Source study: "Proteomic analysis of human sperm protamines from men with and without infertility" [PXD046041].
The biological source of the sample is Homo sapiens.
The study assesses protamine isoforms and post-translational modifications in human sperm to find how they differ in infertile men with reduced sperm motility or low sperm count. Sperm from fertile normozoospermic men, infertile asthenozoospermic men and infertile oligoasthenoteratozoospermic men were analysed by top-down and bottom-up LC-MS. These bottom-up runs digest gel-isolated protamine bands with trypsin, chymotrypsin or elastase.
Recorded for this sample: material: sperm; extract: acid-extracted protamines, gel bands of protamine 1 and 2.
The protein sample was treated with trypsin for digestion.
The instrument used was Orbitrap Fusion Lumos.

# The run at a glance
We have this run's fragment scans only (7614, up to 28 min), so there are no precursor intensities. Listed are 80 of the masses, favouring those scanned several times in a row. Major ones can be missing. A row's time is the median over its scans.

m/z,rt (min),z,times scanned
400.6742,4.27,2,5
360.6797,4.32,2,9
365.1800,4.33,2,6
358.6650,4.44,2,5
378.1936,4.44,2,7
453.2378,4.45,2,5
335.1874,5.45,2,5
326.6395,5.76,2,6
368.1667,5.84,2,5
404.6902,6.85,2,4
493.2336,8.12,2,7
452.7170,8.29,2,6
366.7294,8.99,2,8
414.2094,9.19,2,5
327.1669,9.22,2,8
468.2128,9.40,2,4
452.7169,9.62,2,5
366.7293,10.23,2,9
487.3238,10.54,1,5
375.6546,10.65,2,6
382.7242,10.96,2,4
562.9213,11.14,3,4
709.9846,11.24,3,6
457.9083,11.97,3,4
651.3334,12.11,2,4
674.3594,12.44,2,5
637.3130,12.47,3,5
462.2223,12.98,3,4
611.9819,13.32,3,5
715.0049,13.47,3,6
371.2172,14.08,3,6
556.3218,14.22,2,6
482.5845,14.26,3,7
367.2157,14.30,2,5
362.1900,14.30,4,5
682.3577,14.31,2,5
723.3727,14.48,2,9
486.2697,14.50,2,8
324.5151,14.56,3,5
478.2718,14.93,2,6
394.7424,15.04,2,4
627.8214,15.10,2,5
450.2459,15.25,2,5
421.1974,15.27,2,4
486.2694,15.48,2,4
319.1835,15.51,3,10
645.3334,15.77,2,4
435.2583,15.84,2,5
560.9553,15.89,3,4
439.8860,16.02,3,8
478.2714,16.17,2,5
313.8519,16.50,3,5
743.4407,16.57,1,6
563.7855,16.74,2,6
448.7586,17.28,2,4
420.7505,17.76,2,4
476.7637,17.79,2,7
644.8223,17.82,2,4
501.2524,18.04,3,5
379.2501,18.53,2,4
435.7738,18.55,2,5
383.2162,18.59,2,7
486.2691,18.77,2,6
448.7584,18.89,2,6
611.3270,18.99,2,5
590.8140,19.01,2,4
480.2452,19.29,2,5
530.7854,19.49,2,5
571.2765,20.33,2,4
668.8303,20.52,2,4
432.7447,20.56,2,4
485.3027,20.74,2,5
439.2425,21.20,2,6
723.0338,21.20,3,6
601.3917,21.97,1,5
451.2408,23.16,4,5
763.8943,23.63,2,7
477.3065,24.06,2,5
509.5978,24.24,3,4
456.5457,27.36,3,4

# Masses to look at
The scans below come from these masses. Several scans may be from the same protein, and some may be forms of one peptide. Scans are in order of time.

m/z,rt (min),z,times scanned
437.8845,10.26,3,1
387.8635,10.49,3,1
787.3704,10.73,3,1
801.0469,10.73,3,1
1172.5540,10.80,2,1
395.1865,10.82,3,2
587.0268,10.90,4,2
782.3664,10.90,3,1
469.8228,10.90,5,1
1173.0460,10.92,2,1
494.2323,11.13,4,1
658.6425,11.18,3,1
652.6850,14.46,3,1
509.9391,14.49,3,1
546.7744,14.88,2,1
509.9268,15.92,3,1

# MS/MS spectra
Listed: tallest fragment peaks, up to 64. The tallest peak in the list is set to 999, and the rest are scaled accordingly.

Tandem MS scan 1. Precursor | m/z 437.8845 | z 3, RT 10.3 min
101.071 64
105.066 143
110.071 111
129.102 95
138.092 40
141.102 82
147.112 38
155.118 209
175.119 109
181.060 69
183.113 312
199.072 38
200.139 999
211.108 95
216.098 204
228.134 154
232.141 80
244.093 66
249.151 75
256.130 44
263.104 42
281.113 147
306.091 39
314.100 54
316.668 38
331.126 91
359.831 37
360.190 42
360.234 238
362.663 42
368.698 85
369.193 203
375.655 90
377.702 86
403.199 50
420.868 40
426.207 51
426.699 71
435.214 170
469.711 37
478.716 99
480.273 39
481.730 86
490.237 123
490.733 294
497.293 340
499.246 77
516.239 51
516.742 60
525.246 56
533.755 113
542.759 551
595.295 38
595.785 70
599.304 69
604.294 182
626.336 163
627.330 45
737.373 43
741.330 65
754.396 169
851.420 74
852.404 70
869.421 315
What it could be: {"NLSQDQEHGRK": "99%"}
Marked peaks: Q immonium = 101.071; H immonium = 110.071; y1-18 = 129.102; y1 = 147.112; a2 = 200.139; b2-17 = 211.108; internal-SQ = 216.098; b2 = 228.134; internal-QD = 244.093; y4^2 = 249.151; internal-SQD = 331.126; y3 = 360.234; y6-18^2 = 368.698; y6^2 = 377.702; y7-17^2 = 426.699; y7^2 = 435.214; y8-18^2 = 490.237; y8-17^2 = 490.733; y4 = 497.293; y8^2 = 499.246; y9-18^2 = 533.755; y9^2 = 542.759; y10^2 = 599.304; y5 = 626.336; y6-17 = 737.373; y6 = 754.396; y7 = 869.421

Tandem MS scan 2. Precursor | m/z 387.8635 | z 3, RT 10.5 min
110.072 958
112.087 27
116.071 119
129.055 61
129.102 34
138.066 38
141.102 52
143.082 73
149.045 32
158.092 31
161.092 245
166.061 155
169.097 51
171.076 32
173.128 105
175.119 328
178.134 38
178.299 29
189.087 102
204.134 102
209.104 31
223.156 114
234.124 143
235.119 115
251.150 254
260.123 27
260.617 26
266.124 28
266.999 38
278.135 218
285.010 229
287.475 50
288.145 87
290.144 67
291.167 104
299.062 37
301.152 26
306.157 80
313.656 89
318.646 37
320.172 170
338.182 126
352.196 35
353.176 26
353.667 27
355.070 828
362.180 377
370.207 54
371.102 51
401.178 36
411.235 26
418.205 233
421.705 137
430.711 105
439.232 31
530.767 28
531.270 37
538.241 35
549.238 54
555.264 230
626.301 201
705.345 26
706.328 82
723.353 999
What it could be: {"TSLHPAHQDR": "99%"}
Marked peaks: H immonium = 110.072; R-17 immonium = 112.087; internal-PA-28 = 141.102; y1-17 = 158.092; a2 = 161.092; internal-PA = 169.097; b2-18 = 171.076; y1 = 175.119; b2 = 189.087; internal-AH = 209.104; internal-LH-28 = 223.156; internal-HP = 235.119; internal-LH = 251.150; internal-HQ = 266.124; y4^2 = 278.135; y7^3 = 287.475; y2 = 290.144; internal-HPA = 306.157; y5^2 = 313.656; internal-SLH-18 = 320.172; internal-SLH = 338.182; y6-18^2 = 353.176; y6-17^2 = 353.667; y6^2 = 362.180; y3-17 = 401.178; a4 = 411.235; y3 = 418.205; y7-18^2 = 421.705; y7^2 = 430.711; b4 = 439.232; y9^2 = 530.767; y9^2+i = 531.270; y4-17 = 538.241; internal-PAHQD = 549.238; y4 = 555.264; y5 = 626.301; y6-18 = 705.345; y6-17 = 706.328; y6 = 723.353

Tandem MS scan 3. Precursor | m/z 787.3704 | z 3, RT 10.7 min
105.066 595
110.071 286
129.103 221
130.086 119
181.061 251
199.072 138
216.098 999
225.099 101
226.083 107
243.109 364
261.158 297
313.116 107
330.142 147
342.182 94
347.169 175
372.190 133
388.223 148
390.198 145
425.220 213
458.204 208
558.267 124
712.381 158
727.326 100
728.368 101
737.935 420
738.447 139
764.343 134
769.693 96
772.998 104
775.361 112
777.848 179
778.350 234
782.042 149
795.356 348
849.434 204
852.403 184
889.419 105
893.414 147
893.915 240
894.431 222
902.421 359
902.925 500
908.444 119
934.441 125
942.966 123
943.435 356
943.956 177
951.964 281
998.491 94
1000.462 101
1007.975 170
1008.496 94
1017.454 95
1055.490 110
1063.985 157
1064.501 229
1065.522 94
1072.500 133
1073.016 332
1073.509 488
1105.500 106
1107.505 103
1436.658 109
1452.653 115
What it could be: {"SQNQVTIH(ox)SQDQEHGHKENK": "55%"}
Marked peaks: H immonium = 110.071; y1-18 = 129.103; y1-17 = 130.086; b2-17 = 199.072; b2 = 216.098; internal-QN = 243.109; y2 = 261.158; b3-17 = 313.116; b3 = 330.142; internal-NQV = 342.182; y3-18 = 372.190; y3 = 390.198; y7^2 = 425.220; b4 = 458.204; y6 = 712.381; y13^2 = 795.356; y7 = 849.434; y15-18^2 = 893.414; y15-17^2 = 893.915; y15^2 = 902.421; y15^2+i = 902.925; y16-18^2 = 942.966; y16-17^2 = 943.435; y16^2 = 951.964; y18-18^2 = 1063.985; y18-17^2 = 1064.501; y18^2 = 1073.016; y18^2+i = 1073.509; b19^2 = 1107.505; y12 = 1436.658

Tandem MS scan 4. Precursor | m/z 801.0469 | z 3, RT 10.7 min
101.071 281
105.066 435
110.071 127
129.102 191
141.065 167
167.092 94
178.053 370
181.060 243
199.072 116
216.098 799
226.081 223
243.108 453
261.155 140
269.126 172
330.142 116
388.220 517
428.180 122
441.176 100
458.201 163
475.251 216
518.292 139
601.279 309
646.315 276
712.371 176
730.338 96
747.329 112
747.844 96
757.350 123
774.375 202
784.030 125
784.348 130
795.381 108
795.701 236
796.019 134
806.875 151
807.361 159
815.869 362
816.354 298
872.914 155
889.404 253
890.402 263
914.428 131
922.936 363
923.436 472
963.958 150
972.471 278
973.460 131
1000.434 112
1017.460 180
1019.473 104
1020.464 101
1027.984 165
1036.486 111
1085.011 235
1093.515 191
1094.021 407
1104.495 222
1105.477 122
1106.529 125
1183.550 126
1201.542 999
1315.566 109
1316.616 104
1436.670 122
What it could be: {"SQNQVTIH(cam)SQDQEHGHKENK": "55%", "SQNQVTIHSQD(cam)QEHGHKENK": "10%"}
The site of the modification is ambiguous.
Marked peaks for the first candidate: Q immonium = 101.071; H immonium = 110.071; y1-18 = 129.102; b2-17 = 199.072; b2 = 216.098; y2 = 261.155; b3 = 330.142; b4-17 = 441.176; b4 = 458.201; y4 = 518.292; y6 = 712.371; precursor-17^3 = 795.381; y13-18^2 = 806.875; y13-17^2 = 807.361; y13^2 = 815.869; y15-17^2 = 914.428; y15^2 = 922.936; y15^2+i = 923.436; y16-17^2 = 963.958; y16^2 = 972.471; y17-17^2 = 1027.984; y17^2 = 1036.486; y18-17^2 = 1085.011; y18^2 = 1093.515; y18^2+i = 1094.021; y9 = 1106.529; y12 = 1436.670

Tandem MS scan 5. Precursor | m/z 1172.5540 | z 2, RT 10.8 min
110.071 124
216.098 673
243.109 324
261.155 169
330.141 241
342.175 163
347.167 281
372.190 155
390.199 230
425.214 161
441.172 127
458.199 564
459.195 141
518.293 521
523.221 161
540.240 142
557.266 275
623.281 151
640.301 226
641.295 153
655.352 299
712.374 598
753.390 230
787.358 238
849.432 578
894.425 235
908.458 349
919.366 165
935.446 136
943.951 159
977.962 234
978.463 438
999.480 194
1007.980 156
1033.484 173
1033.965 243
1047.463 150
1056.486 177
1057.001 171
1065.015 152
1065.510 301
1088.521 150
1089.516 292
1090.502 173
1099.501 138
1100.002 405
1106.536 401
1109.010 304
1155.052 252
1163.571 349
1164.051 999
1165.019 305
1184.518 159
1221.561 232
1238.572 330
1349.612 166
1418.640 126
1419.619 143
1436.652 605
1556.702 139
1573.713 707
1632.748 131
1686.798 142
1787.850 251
What it could be: {"SQNQVTIHSQDQEHGHKENK": "99%"}
Marked peaks: H immonium = 110.071; b2 = 216.098; internal-QN = 243.109; y2 = 261.155; b3 = 330.141; internal-NQV = 342.175; y3-18 = 372.190; y3 = 390.199; b4-17 = 441.172; b4 = 458.199; y4 = 518.293; b5-17 = 540.240; b5 = 557.266; b6-18 = 640.301; b6-17 = 641.295; y5 = 655.352; y6 = 712.374; b7-18 = 753.390; y13^2 = 787.358; y7 = 849.432; y15^2 = 894.425; b8 = 908.458; y16-17^2 = 935.446; y16^2 = 943.951; b17^2 = 977.962; b17^2+i = 978.463; y17-17^2 = 999.480; y17^2 = 1007.980; b18-18^2 = 1033.484; b18-17^2 = 1033.965; y18-17^2 = 1056.486; y18^2 = 1065.015; y18^2+i = 1065.510; y9-18 = 1088.521; y9-17 = 1089.516; b19-18^2 = 1090.502; b19^2 = 1099.501; y9 = 1106.536; precursor-17^2 = 1164.051; y10 = 1221.561; b11 = 1238.572; y11 = 1349.612; y12-18 = 1418.640; y12-17 = 1419.619; y12 = 1436.652; y13 = 1573.713; b14 = 1632.748; y14 = 1686.798; y15 = 1787.850

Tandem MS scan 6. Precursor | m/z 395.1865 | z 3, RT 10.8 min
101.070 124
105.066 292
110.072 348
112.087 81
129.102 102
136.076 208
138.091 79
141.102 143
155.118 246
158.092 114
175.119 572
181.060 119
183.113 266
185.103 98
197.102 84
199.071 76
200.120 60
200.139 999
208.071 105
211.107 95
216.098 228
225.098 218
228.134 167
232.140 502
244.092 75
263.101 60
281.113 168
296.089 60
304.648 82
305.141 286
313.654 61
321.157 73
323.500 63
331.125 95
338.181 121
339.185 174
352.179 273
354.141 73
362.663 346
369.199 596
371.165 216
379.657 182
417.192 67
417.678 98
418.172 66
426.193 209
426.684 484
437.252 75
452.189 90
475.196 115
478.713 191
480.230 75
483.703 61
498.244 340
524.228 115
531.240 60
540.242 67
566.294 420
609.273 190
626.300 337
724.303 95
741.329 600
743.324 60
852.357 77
Relative to scan 1, the neutral mass is about 128.09 Da lighter. The peaks in common include that scan's b2. Moved by the same mass, divided by the ion's charge: that scan's y3 to 232.140 (y2 here), y4 to 369.199 (y3 here), y4^2 to 185.103 (y3^2 here), y5 to 498.244 (y4 here), y6 to 626.300 (y5 here).
What it could be: {"NLSQDQEHGR": "99%"}
Marked peaks: Q immonium = 101.070; H immonium = 110.072; R-17 immonium = 112.087; y1-17 = 158.092; y1 = 175.119; y3^2 = 185.103; a2 = 200.139; b2-17 = 211.107; internal-SQ = 216.098; b2 = 228.134; y2 = 232.140; internal-QD = 244.092; y5-18^2 = 304.648; y5-17^2 = 305.141; y5^2 = 313.654; internal-SQD = 331.125; y3 = 369.199; y6^2 = 371.165; y7-17^2 = 426.684; internal-QEHG = 452.189; y8^2 = 478.713; y4-18 = 480.230; y4 = 498.244; b5-18 = 540.242; y5-17 = 609.273; y5 = 626.300; y6-17 = 724.303; y6 = 741.329; y7-17 = 852.357

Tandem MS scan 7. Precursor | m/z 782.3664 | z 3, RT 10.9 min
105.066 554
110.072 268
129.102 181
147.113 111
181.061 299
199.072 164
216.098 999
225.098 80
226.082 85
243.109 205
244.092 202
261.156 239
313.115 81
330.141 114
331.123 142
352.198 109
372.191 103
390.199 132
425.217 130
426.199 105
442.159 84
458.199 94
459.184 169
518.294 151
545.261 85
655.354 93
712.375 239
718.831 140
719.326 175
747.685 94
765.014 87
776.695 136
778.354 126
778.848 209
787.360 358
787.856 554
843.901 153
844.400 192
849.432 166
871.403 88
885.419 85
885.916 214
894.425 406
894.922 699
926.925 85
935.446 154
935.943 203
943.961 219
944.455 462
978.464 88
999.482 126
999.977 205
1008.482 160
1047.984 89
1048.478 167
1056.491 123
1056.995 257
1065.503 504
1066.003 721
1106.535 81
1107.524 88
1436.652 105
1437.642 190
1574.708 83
Compared with scan 5, the neutral mass is about 0.98 Da heavier. Shared peaks include scan 5's y5, y6, y7, y9, y12, y13^2, y15^2 and y16^2. Shifted by that mass, divided by the ion's charge: that scan's b4 to 459.184, y17^2 to 1008.482, y18^2 to 1065.503.
What it could be: {"SQNQ(deam)VTIHSQDQEHGHKENK": "90%", "SQN(deam)QVTIHSQDQEHGHKENK": "5%"}
The site of the modification is ambiguous.
Marked peaks for the first candidate: H immonium = 110.072; y1-18 = 129.102; y1 = 147.113; b2-17 = 199.072; b2 = 216.098; internal-HS = 225.098; internal-QN = 243.109; internal-NQ(deam) = 244.092; y2 = 261.156; b3-17 = 313.115; b3 = 330.141; internal-SQD = 331.123; internal-TIH = 352.198; y3-18 = 372.191; y3 = 390.199; y7^2 = 425.217; b4-17 = 442.159; b4 = 459.184; y4 = 518.294; y9-17^2 = 545.261; y5 = 655.354; y6 = 712.375; y12^2 = 718.831; y12^2+i = 719.326; precursor-17^3 = 776.695; y13-18^2 = 778.354; y13-17^2 = 778.848; y13^2 = 787.360; y13^2+i = 787.856; y14^2 = 843.901; y14^2+i = 844.400; y7 = 849.432; y15-18^2 = 885.419; y15-17^2 = 885.916; y15^2 = 894.425; y15^2+i = 894.922; y16-17^2 = 935.446; y16-17^2+i = 935.943; y16^2 = 943.961; y16^2+i = 944.455; y17-18^2 = 999.482; y17-17^2 = 999.977; y17^2 = 1008.482; y18-18^2 = 1056.491; y18-17^2 = 1056.995; y18^2 = 1065.503; y18^2+i = 1066.003; y9 = 1106.535; y12 = 1436.652

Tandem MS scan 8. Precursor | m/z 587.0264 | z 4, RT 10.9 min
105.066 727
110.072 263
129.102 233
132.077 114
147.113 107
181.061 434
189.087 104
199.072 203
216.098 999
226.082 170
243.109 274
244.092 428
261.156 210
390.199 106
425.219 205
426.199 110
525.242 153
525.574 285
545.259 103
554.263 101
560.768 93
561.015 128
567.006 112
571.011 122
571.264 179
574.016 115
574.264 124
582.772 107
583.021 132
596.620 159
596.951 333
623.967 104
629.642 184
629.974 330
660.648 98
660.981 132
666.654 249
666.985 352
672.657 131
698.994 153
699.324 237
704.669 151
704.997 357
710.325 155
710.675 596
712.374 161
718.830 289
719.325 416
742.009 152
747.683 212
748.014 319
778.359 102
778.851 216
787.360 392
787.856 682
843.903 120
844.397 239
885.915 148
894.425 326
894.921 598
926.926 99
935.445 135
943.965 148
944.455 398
The same neutral mass as scan 7, at another charge and at about the same time. A modification may sit on another residue here, which would move the fragments between the two sites. Recurring here: scan 7's b2, y1, y2, y3, y6 and y7^2.
What it could be: {"SQNQVTIHSQDQ(deam)EHGHKENK": "85%", "SQNQVTIHSQ(deam)DQEHGHKENK": "10%"}
The site of the modification is ambiguous.
Marked peaks for the first candidate: H immonium = 110.072; y1-18 = 129.102; y1 = 147.113; b2-17 = 199.072; b2 = 216.098; internal-QN = 243.109; internal-QD = 244.092; y2 = 261.156; y3 = 390.199; y7^2 = 425.219; y13^3 = 525.574; y9-18^2 = 545.259; y9^2 = 554.263; precursor-17^4 = 582.772; precursor-17^4+i = 583.021; y15^3 = 596.951; y16^3 = 629.974; y17^3 = 672.657; y12-18^2 = 710.325; y18^3 = 710.675; y6 = 712.374; y12^2 = 719.325; y13-18^2 = 778.851; y13^2 = 787.856; y14^2 = 844.397; y15-18^2 = 885.915; y15^2 = 894.921; y16-18^2 = 935.445; y16^2 = 944.455

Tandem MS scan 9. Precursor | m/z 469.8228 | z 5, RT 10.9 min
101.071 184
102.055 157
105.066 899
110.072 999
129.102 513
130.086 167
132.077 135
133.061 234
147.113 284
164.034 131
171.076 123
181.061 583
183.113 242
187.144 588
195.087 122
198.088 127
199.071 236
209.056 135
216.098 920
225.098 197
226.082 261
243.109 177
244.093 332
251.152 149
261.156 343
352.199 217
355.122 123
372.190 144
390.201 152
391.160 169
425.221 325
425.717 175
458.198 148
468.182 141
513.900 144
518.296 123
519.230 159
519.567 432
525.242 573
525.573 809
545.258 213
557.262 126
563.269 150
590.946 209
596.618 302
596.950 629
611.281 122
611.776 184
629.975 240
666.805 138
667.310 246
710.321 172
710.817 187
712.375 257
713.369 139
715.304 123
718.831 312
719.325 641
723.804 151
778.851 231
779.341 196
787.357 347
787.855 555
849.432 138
Same neutral mass as scan 7, in a different charge state and at about the same time. A modification may sit on another residue here, which would move the fragments between the two sites. Shared peaks include that scan's b2, y1, y2, y3, y4, y6, y7 and y7^2.
What it could be: {"SQNQVTIHSQDQ(deam)EHGHKENK": "60%", "SQNQVTIHSQ(deam)DQEHGHKENK": "35%"}
The site of the modification is ambiguous.
Marked peaks for the first candidate: Q immonium = 101.071; E immonium = 102.055; H immonium = 110.072; y1-18 = 129.102; y1-17 = 130.086; y1 = 147.113; internal-HG = 195.087; b2-18 = 198.088; b2-17 = 199.071; b2 = 216.098; internal-HS = 225.098; internal-QN = 243.109; internal-QD = 244.093; internal-IH = 251.152; y2 = 261.156; internal-TIH = 352.199; y3-18 = 372.190; y3 = 390.201; y7^2 = 425.221; b4 = 458.198; internal-HSQD = 468.182; y4 = 518.296; y13^3 = 525.573; y9-18^2 = 545.258; b5 = 557.262; y14^3 = 563.269; y15^3 = 596.950; b11-17^2 = 611.281; y10^2 = 611.776; y16^3 = 629.975; y11-18^2 = 666.805; y12-18^2 = 710.321; y12-17^2 = 710.817; y6 = 712.375; y12^2 = 719.325; y13-18^2 = 778.851; y13-17^2 = 779.341; y13^2 = 787.855; y7 = 849.432

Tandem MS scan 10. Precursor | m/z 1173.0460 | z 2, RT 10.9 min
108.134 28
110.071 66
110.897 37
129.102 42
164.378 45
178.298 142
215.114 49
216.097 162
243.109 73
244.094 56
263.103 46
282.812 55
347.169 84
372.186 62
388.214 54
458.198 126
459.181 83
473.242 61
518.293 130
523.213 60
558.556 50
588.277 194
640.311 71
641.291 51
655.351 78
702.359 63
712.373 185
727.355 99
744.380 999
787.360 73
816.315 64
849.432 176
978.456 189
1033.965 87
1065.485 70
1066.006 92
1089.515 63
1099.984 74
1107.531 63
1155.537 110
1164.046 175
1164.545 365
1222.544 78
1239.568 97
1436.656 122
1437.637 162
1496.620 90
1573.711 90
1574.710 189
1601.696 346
What it could be: {"SQNQ(deam)VTIHSQDQEHGHKENK": "40%", "SQN(deam)QVTIHSQDQEHGHKENK": "25%", "SQNQVTIHSQDQ(deam)EHGHKENK": "25%"}
The site of the modification is ambiguous.
Marked peaks for the first candidate: H immonium = 110.071; y1-18 = 129.102; internal-QN-28 = 215.114; b2 = 216.097; internal-QN = 243.109; internal-NQ(deam) = 244.094; y3-18 = 372.186; b4 = 459.181; y4 = 518.293; b6-18 = 641.291; y5 = 655.351; y6 = 712.373; y13^2 = 787.360; y7 = 849.432; y8 = 978.456; b18-18^2 = 1033.965; y18^2 = 1065.485; y9-17 = 1089.515; b19^2 = 1099.984; precursor-18^2 = 1164.046; precursor-17^2 = 1164.545; b11-17 = 1222.544; b11 = 1239.568; y12 = 1436.656; y13 = 1573.711

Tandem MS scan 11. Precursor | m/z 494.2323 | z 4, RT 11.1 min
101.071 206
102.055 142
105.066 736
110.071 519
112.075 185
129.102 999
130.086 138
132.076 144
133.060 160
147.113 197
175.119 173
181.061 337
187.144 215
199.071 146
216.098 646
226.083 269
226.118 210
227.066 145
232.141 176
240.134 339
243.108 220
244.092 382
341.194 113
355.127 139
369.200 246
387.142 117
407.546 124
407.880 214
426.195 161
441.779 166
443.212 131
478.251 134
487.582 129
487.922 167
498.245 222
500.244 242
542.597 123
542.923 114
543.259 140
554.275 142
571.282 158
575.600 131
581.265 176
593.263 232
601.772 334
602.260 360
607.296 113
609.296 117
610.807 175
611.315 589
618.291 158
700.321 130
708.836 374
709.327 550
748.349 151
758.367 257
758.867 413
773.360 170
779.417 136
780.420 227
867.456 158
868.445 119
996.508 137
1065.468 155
What it could be: {"SQN(deam)QVTIHSQDQEHGHK": "45%", "SQNQ(deam)VTIHSQDQEHGHK": "30%", "SQNQVTIHSQ(deam)DQEHGHK": "10%", "SQNQVTIHSQDQ(deam)EHGHK": "5%"}
The site of the modification is ambiguous.
Marked peaks for the first candidate: Q immonium = 101.071; E immonium = 102.055; H immonium = 110.071; y1-18 = 129.102; y1-17 = 130.086; y1 = 147.113; b2-17 = 199.071; b2 = 216.098; y3 = 341.194; y4 = 478.251; y10-17^2 = 593.263; y10^2 = 601.772; y5 = 607.296; y12-17^2 = 700.321; y12^2 = 708.836; y13^2 = 758.367; y13^2+i = 758.867; y9 = 1065.468

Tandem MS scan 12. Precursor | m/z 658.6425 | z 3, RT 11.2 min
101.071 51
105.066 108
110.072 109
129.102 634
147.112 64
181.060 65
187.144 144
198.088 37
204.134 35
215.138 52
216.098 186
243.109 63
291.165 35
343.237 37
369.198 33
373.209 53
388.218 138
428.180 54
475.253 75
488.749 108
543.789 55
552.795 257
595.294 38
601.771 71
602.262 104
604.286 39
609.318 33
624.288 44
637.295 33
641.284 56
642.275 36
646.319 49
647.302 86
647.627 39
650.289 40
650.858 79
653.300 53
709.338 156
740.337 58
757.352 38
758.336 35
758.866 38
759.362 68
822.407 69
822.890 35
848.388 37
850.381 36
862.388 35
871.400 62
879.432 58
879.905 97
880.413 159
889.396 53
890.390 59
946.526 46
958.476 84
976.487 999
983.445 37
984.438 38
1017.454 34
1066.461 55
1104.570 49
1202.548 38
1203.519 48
Against scan 8, the neutral mass is about 371.17 Da lighter. The peaks in common include scan 8's b2 and y1. Moved by the same mass, divided by the ion's charge: scan 8's y13^2 to 602.262 (y10^2 here), y15^2 to 709.338 (y12^2 here), y16^2 to 758.866 (y13^2 here).
What it could be: {"SQNQVTIHSQ(deam)DQEHGHK": "90%", "SQNQVTIHSQDQ(deam)EHGHK": "5%"}
The site of the modification is ambiguous.
Marked peaks for the first candidate: Q immonium = 101.071; H immonium = 110.072; y1-18 = 129.102; y1 = 147.112; b2-18 = 198.088; b2 = 216.098; y10^2 = 602.262; b6-17 = 641.284; y11-17^2 = 650.289; y12^2 = 709.338; y13^2 = 758.866; y13^2+i = 759.362; y14^2 = 822.890; y7 = 850.381; y15-17^2 = 871.400; y15^2 = 879.905; y15^2+i = 880.413; y9 = 1066.461; y10 = 1203.519

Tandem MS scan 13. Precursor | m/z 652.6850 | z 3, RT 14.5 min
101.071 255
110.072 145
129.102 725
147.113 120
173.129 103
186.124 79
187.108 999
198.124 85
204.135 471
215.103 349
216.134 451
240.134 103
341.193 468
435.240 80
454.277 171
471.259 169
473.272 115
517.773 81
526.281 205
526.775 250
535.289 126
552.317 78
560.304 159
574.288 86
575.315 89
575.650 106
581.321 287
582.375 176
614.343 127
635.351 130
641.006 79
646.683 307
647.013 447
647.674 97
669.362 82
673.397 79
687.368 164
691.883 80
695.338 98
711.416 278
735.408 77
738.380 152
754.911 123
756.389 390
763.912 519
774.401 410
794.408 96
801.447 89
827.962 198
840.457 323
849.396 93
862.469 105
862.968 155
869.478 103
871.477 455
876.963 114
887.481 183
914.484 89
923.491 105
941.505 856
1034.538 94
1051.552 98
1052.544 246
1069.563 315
What it could be: {"DVSKGSISIQTEEKIHGK": "99%"}
Marked peaks: Q immonium = 101.071; H immonium = 110.072; y1-18 = 129.102; y1 = 147.113; y2-18 = 186.124; a2 = 187.108; internal-SK-18 = 198.124; y2 = 204.135; b2 = 215.103; internal-SK = 216.134; y3 = 341.193; b9-18^2 = 435.240; y4 = 454.277; y8^2 = 471.259; y9-18^2 = 526.281; y9-17^2 = 526.775; y9^2 = 535.289; b6 = 574.288; y16^3 = 581.321; y5 = 582.375; y17^3 = 614.343; y11^2 = 635.351; precursor-18^3 = 646.683; precursor-17^3 = 647.013; b7-18 = 669.362; b7 = 687.368; y12^2 = 691.883; y6 = 711.416; y13^2 = 735.408; y14-18^2 = 754.911; b8-18 = 756.389; y14^2 = 763.912; b8 = 774.401; y15^2 = 827.962; y7 = 840.457; y16-18^2 = 862.469; y16-17^2 = 862.968; b9-18 = 869.478; y16^2 = 871.477; b16^2 = 876.963; b9 = 887.481; y8-18 = 923.491; y8 = 941.505; y9-18 = 1051.552; y9-17 = 1052.544; y9 = 1069.563

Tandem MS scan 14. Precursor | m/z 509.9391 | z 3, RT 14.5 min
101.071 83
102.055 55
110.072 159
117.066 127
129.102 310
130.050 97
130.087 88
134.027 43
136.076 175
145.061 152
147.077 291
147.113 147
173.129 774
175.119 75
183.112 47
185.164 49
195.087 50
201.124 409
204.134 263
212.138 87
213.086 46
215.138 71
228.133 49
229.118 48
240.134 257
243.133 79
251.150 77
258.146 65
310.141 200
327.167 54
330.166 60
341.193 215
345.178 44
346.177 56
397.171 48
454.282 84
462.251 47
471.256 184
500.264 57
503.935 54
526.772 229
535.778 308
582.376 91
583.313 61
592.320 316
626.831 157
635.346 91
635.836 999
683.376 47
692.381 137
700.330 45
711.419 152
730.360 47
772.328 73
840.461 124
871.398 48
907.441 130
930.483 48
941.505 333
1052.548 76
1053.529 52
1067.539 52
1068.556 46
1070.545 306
Against scan 13, this peptide measures about 428.24 Da lighter. Recurring here: scan 13's y2, y3, y4, y5, y6, y7, y8 and y8^2.
What it could be: {"GSISIQ(deam)TEEKIHGK": "99%"}
Marked peaks: E immonium = 102.055; H immonium = 110.072; a2 = 117.066; y1-18 = 129.102; y1-17 = 130.087; b2 = 145.061; y1 = 147.113; internal-SI-28 = 173.129; internal-SI-18 = 183.112; internal-HG = 195.087; internal-SI = 201.124; y2 = 204.134; internal-IQ(deam)-28 = 215.138; b3-18 = 240.134; internal-IQ(deam) = 243.133; internal-IH = 251.150; b3 = 258.146; b4-18 = 327.167; internal-SIQ(deam) = 330.166; y3 = 341.193; b4 = 345.178; y4 = 454.282; y8-18^2 = 462.251; y8^2 = 471.256; precursor-18^3 = 503.935; y9-18^2 = 526.772; y9^2 = 535.778; y5 = 582.376; y10-18^2 = 583.313; y10^2 = 592.320; y11-18^2 = 626.831; y11^2 = 635.836; y12-18^2 = 683.376; y12^2 = 692.381; y6 = 711.419; y7 = 840.461; y8 = 941.505; y9-18 = 1052.548; y9-17 = 1053.529; y9 = 1070.545

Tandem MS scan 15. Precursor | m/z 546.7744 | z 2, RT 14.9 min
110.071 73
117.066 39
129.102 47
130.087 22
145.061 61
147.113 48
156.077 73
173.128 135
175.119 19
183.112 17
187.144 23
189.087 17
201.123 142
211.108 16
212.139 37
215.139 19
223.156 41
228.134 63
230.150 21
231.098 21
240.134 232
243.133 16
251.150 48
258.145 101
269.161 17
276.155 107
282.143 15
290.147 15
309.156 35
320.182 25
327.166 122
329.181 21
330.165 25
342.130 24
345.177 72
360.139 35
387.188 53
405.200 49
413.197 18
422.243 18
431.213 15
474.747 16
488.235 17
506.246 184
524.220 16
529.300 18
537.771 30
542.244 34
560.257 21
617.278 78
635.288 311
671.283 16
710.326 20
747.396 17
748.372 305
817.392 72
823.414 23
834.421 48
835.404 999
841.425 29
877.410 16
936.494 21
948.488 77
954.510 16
Relative to scan 14, the neutral mass is about 435.26 Da lighter. The peaks in common include that scan's b2, b3, b4 and y1. Shifted by that mass, divided by the ion's charge: that scan's y6 to 276.155 (y2 here), y7 to 405.200 (y3 here), y8 to 506.246 (y4 here), y9 to 635.288 (y5 here), y12^2 to 474.747 (y8^2 here).
What it could be: {"GSISIQ(deam)TEEK": "99%"}
Marked peaks: a2 = 117.066; y1-18 = 129.102; y1-17 = 130.087; b2 = 145.061; y1 = 147.113; internal-SI-28 = 173.128; internal-SI-18 = 183.112; internal-SI = 201.123; internal-IQ(deam)-28 = 215.139; a3 = 230.150; internal-Q(deam)T = 231.098; b3-18 = 240.134; internal-IQ(deam) = 243.133; b3 = 258.145; y2 = 276.155; b4-18 = 327.166; internal-SIQ(deam) = 330.165; internal-Q(deam)TE-18 = 342.130; b4 = 345.177; internal-Q(deam)TE = 360.139; y3-18 = 387.188; y3 = 405.200; internal-SIQ(deam)T = 431.213; y8^2 = 474.747; y4-18 = 488.235; y4 = 506.246; precursor-18^2 = 537.771; y5-18 = 617.278; y5 = 635.288; y6 = 748.372; b8 = 817.392; y7 = 835.404; y8 = 948.488

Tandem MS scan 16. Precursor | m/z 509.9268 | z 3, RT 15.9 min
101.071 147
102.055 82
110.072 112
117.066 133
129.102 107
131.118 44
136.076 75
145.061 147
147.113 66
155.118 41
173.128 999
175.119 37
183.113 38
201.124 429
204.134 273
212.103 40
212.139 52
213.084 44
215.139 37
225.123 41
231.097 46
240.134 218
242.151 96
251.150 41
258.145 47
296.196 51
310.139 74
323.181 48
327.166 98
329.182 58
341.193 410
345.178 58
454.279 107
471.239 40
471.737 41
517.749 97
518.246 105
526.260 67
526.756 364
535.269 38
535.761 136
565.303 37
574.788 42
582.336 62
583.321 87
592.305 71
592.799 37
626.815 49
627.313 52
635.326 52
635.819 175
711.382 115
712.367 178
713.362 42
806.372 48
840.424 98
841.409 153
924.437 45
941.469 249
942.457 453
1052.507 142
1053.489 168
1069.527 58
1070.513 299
What it could be: {"GSISIQTEEQ(deam)IHGK": "90%", "GSISIQ(deam)TEEQIHGK": "5%"}
The site of the modification is ambiguous.
Marked peaks for the first candidate: Q immonium = 101.071; E immonium = 102.055; H immonium = 110.072; a2 = 117.066; y1-18 = 129.102; b2 = 145.061; y1 = 147.113; internal-SI-28 = 173.128; internal-SI-18 = 183.113; internal-SI = 201.124; y2 = 204.134; internal-TE = 231.097; b3-18 = 240.134; internal-IQ = 242.151; internal-IH = 251.150; b3 = 258.145; y3-18 = 323.181; b4-18 = 327.166; internal-SIQ = 329.182; y3 = 341.193; b4 = 345.178; y4 = 454.279; y8^2 = 471.737; y9-18^2 = 526.756; y9^2 = 535.761; y5 = 583.321; y10^2 = 592.305; y11-18^2 = 626.815; y11-17^2 = 627.313; y11^2 = 635.819; y6 = 712.367; y7 = 841.409; y8-18 = 924.437; y8 = 942.457; y9-18 = 1052.507; y9-17 = 1053.489; y9 = 1070.513

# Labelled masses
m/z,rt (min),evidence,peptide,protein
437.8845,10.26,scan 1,NLSQDQEHGRK,SEMG2
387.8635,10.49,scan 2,TSLHPAHQDR,SEMG2
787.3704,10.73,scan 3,SQNQVTIH(ox)SQDQEHGHKENK (uncertain),"SEMG2, if the peptide is right"
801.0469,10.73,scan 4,SQNQVTIH(cam)SQDQEHGHKENK (uncertain),"SEMG2, if the peptide is right"
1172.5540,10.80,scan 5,SQNQVTIHSQDQEHGHKENK,SEMG2
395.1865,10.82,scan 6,NLSQDQEHGR,SEMG2
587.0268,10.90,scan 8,SQNQVTIHSQDQ(deam)EHGHKENK (site uncertain),SEMG2
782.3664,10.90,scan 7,SQNQ(deam)VTIHSQDQEHGHKENK (site uncertain),SEMG2
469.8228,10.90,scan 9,SQNQVTIHSQDQ(deam)EHGHKENK (site uncertain),SEMG2
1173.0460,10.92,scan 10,SQNQ(deam)VTIHSQDQEHGHKENK (site uncertain),SEMG2
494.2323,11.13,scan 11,SQN(deam)QVTIHSQDQEHGHK (site uncertain),SEMG2
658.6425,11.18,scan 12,SQNQVTIHSQ(deam)DQEHGHK (site uncertain),SEMG2
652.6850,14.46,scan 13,DVSKGSISIQTEEKIHGK,SEMG2
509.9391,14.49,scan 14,GSISIQ(deam)TEEKIHGK,SEMG2
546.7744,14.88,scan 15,GSISIQ(deam)TEEK,SEMG2
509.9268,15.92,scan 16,GSISIQTEEQ(deam)IHGK (site uncertain),SEMG2

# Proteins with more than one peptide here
- Scans 1, 2, 5, 6, 7, 8, 9, 10, 11, 12, 13, 14, 15 and 16: 9 peptides of Semenogelin-2 (SEMG2, Q02383). These scans cover residues 236-245, 272-282, 308-345 and 372-385 of its 582 residues. Scans 3 and 4 may belong here too.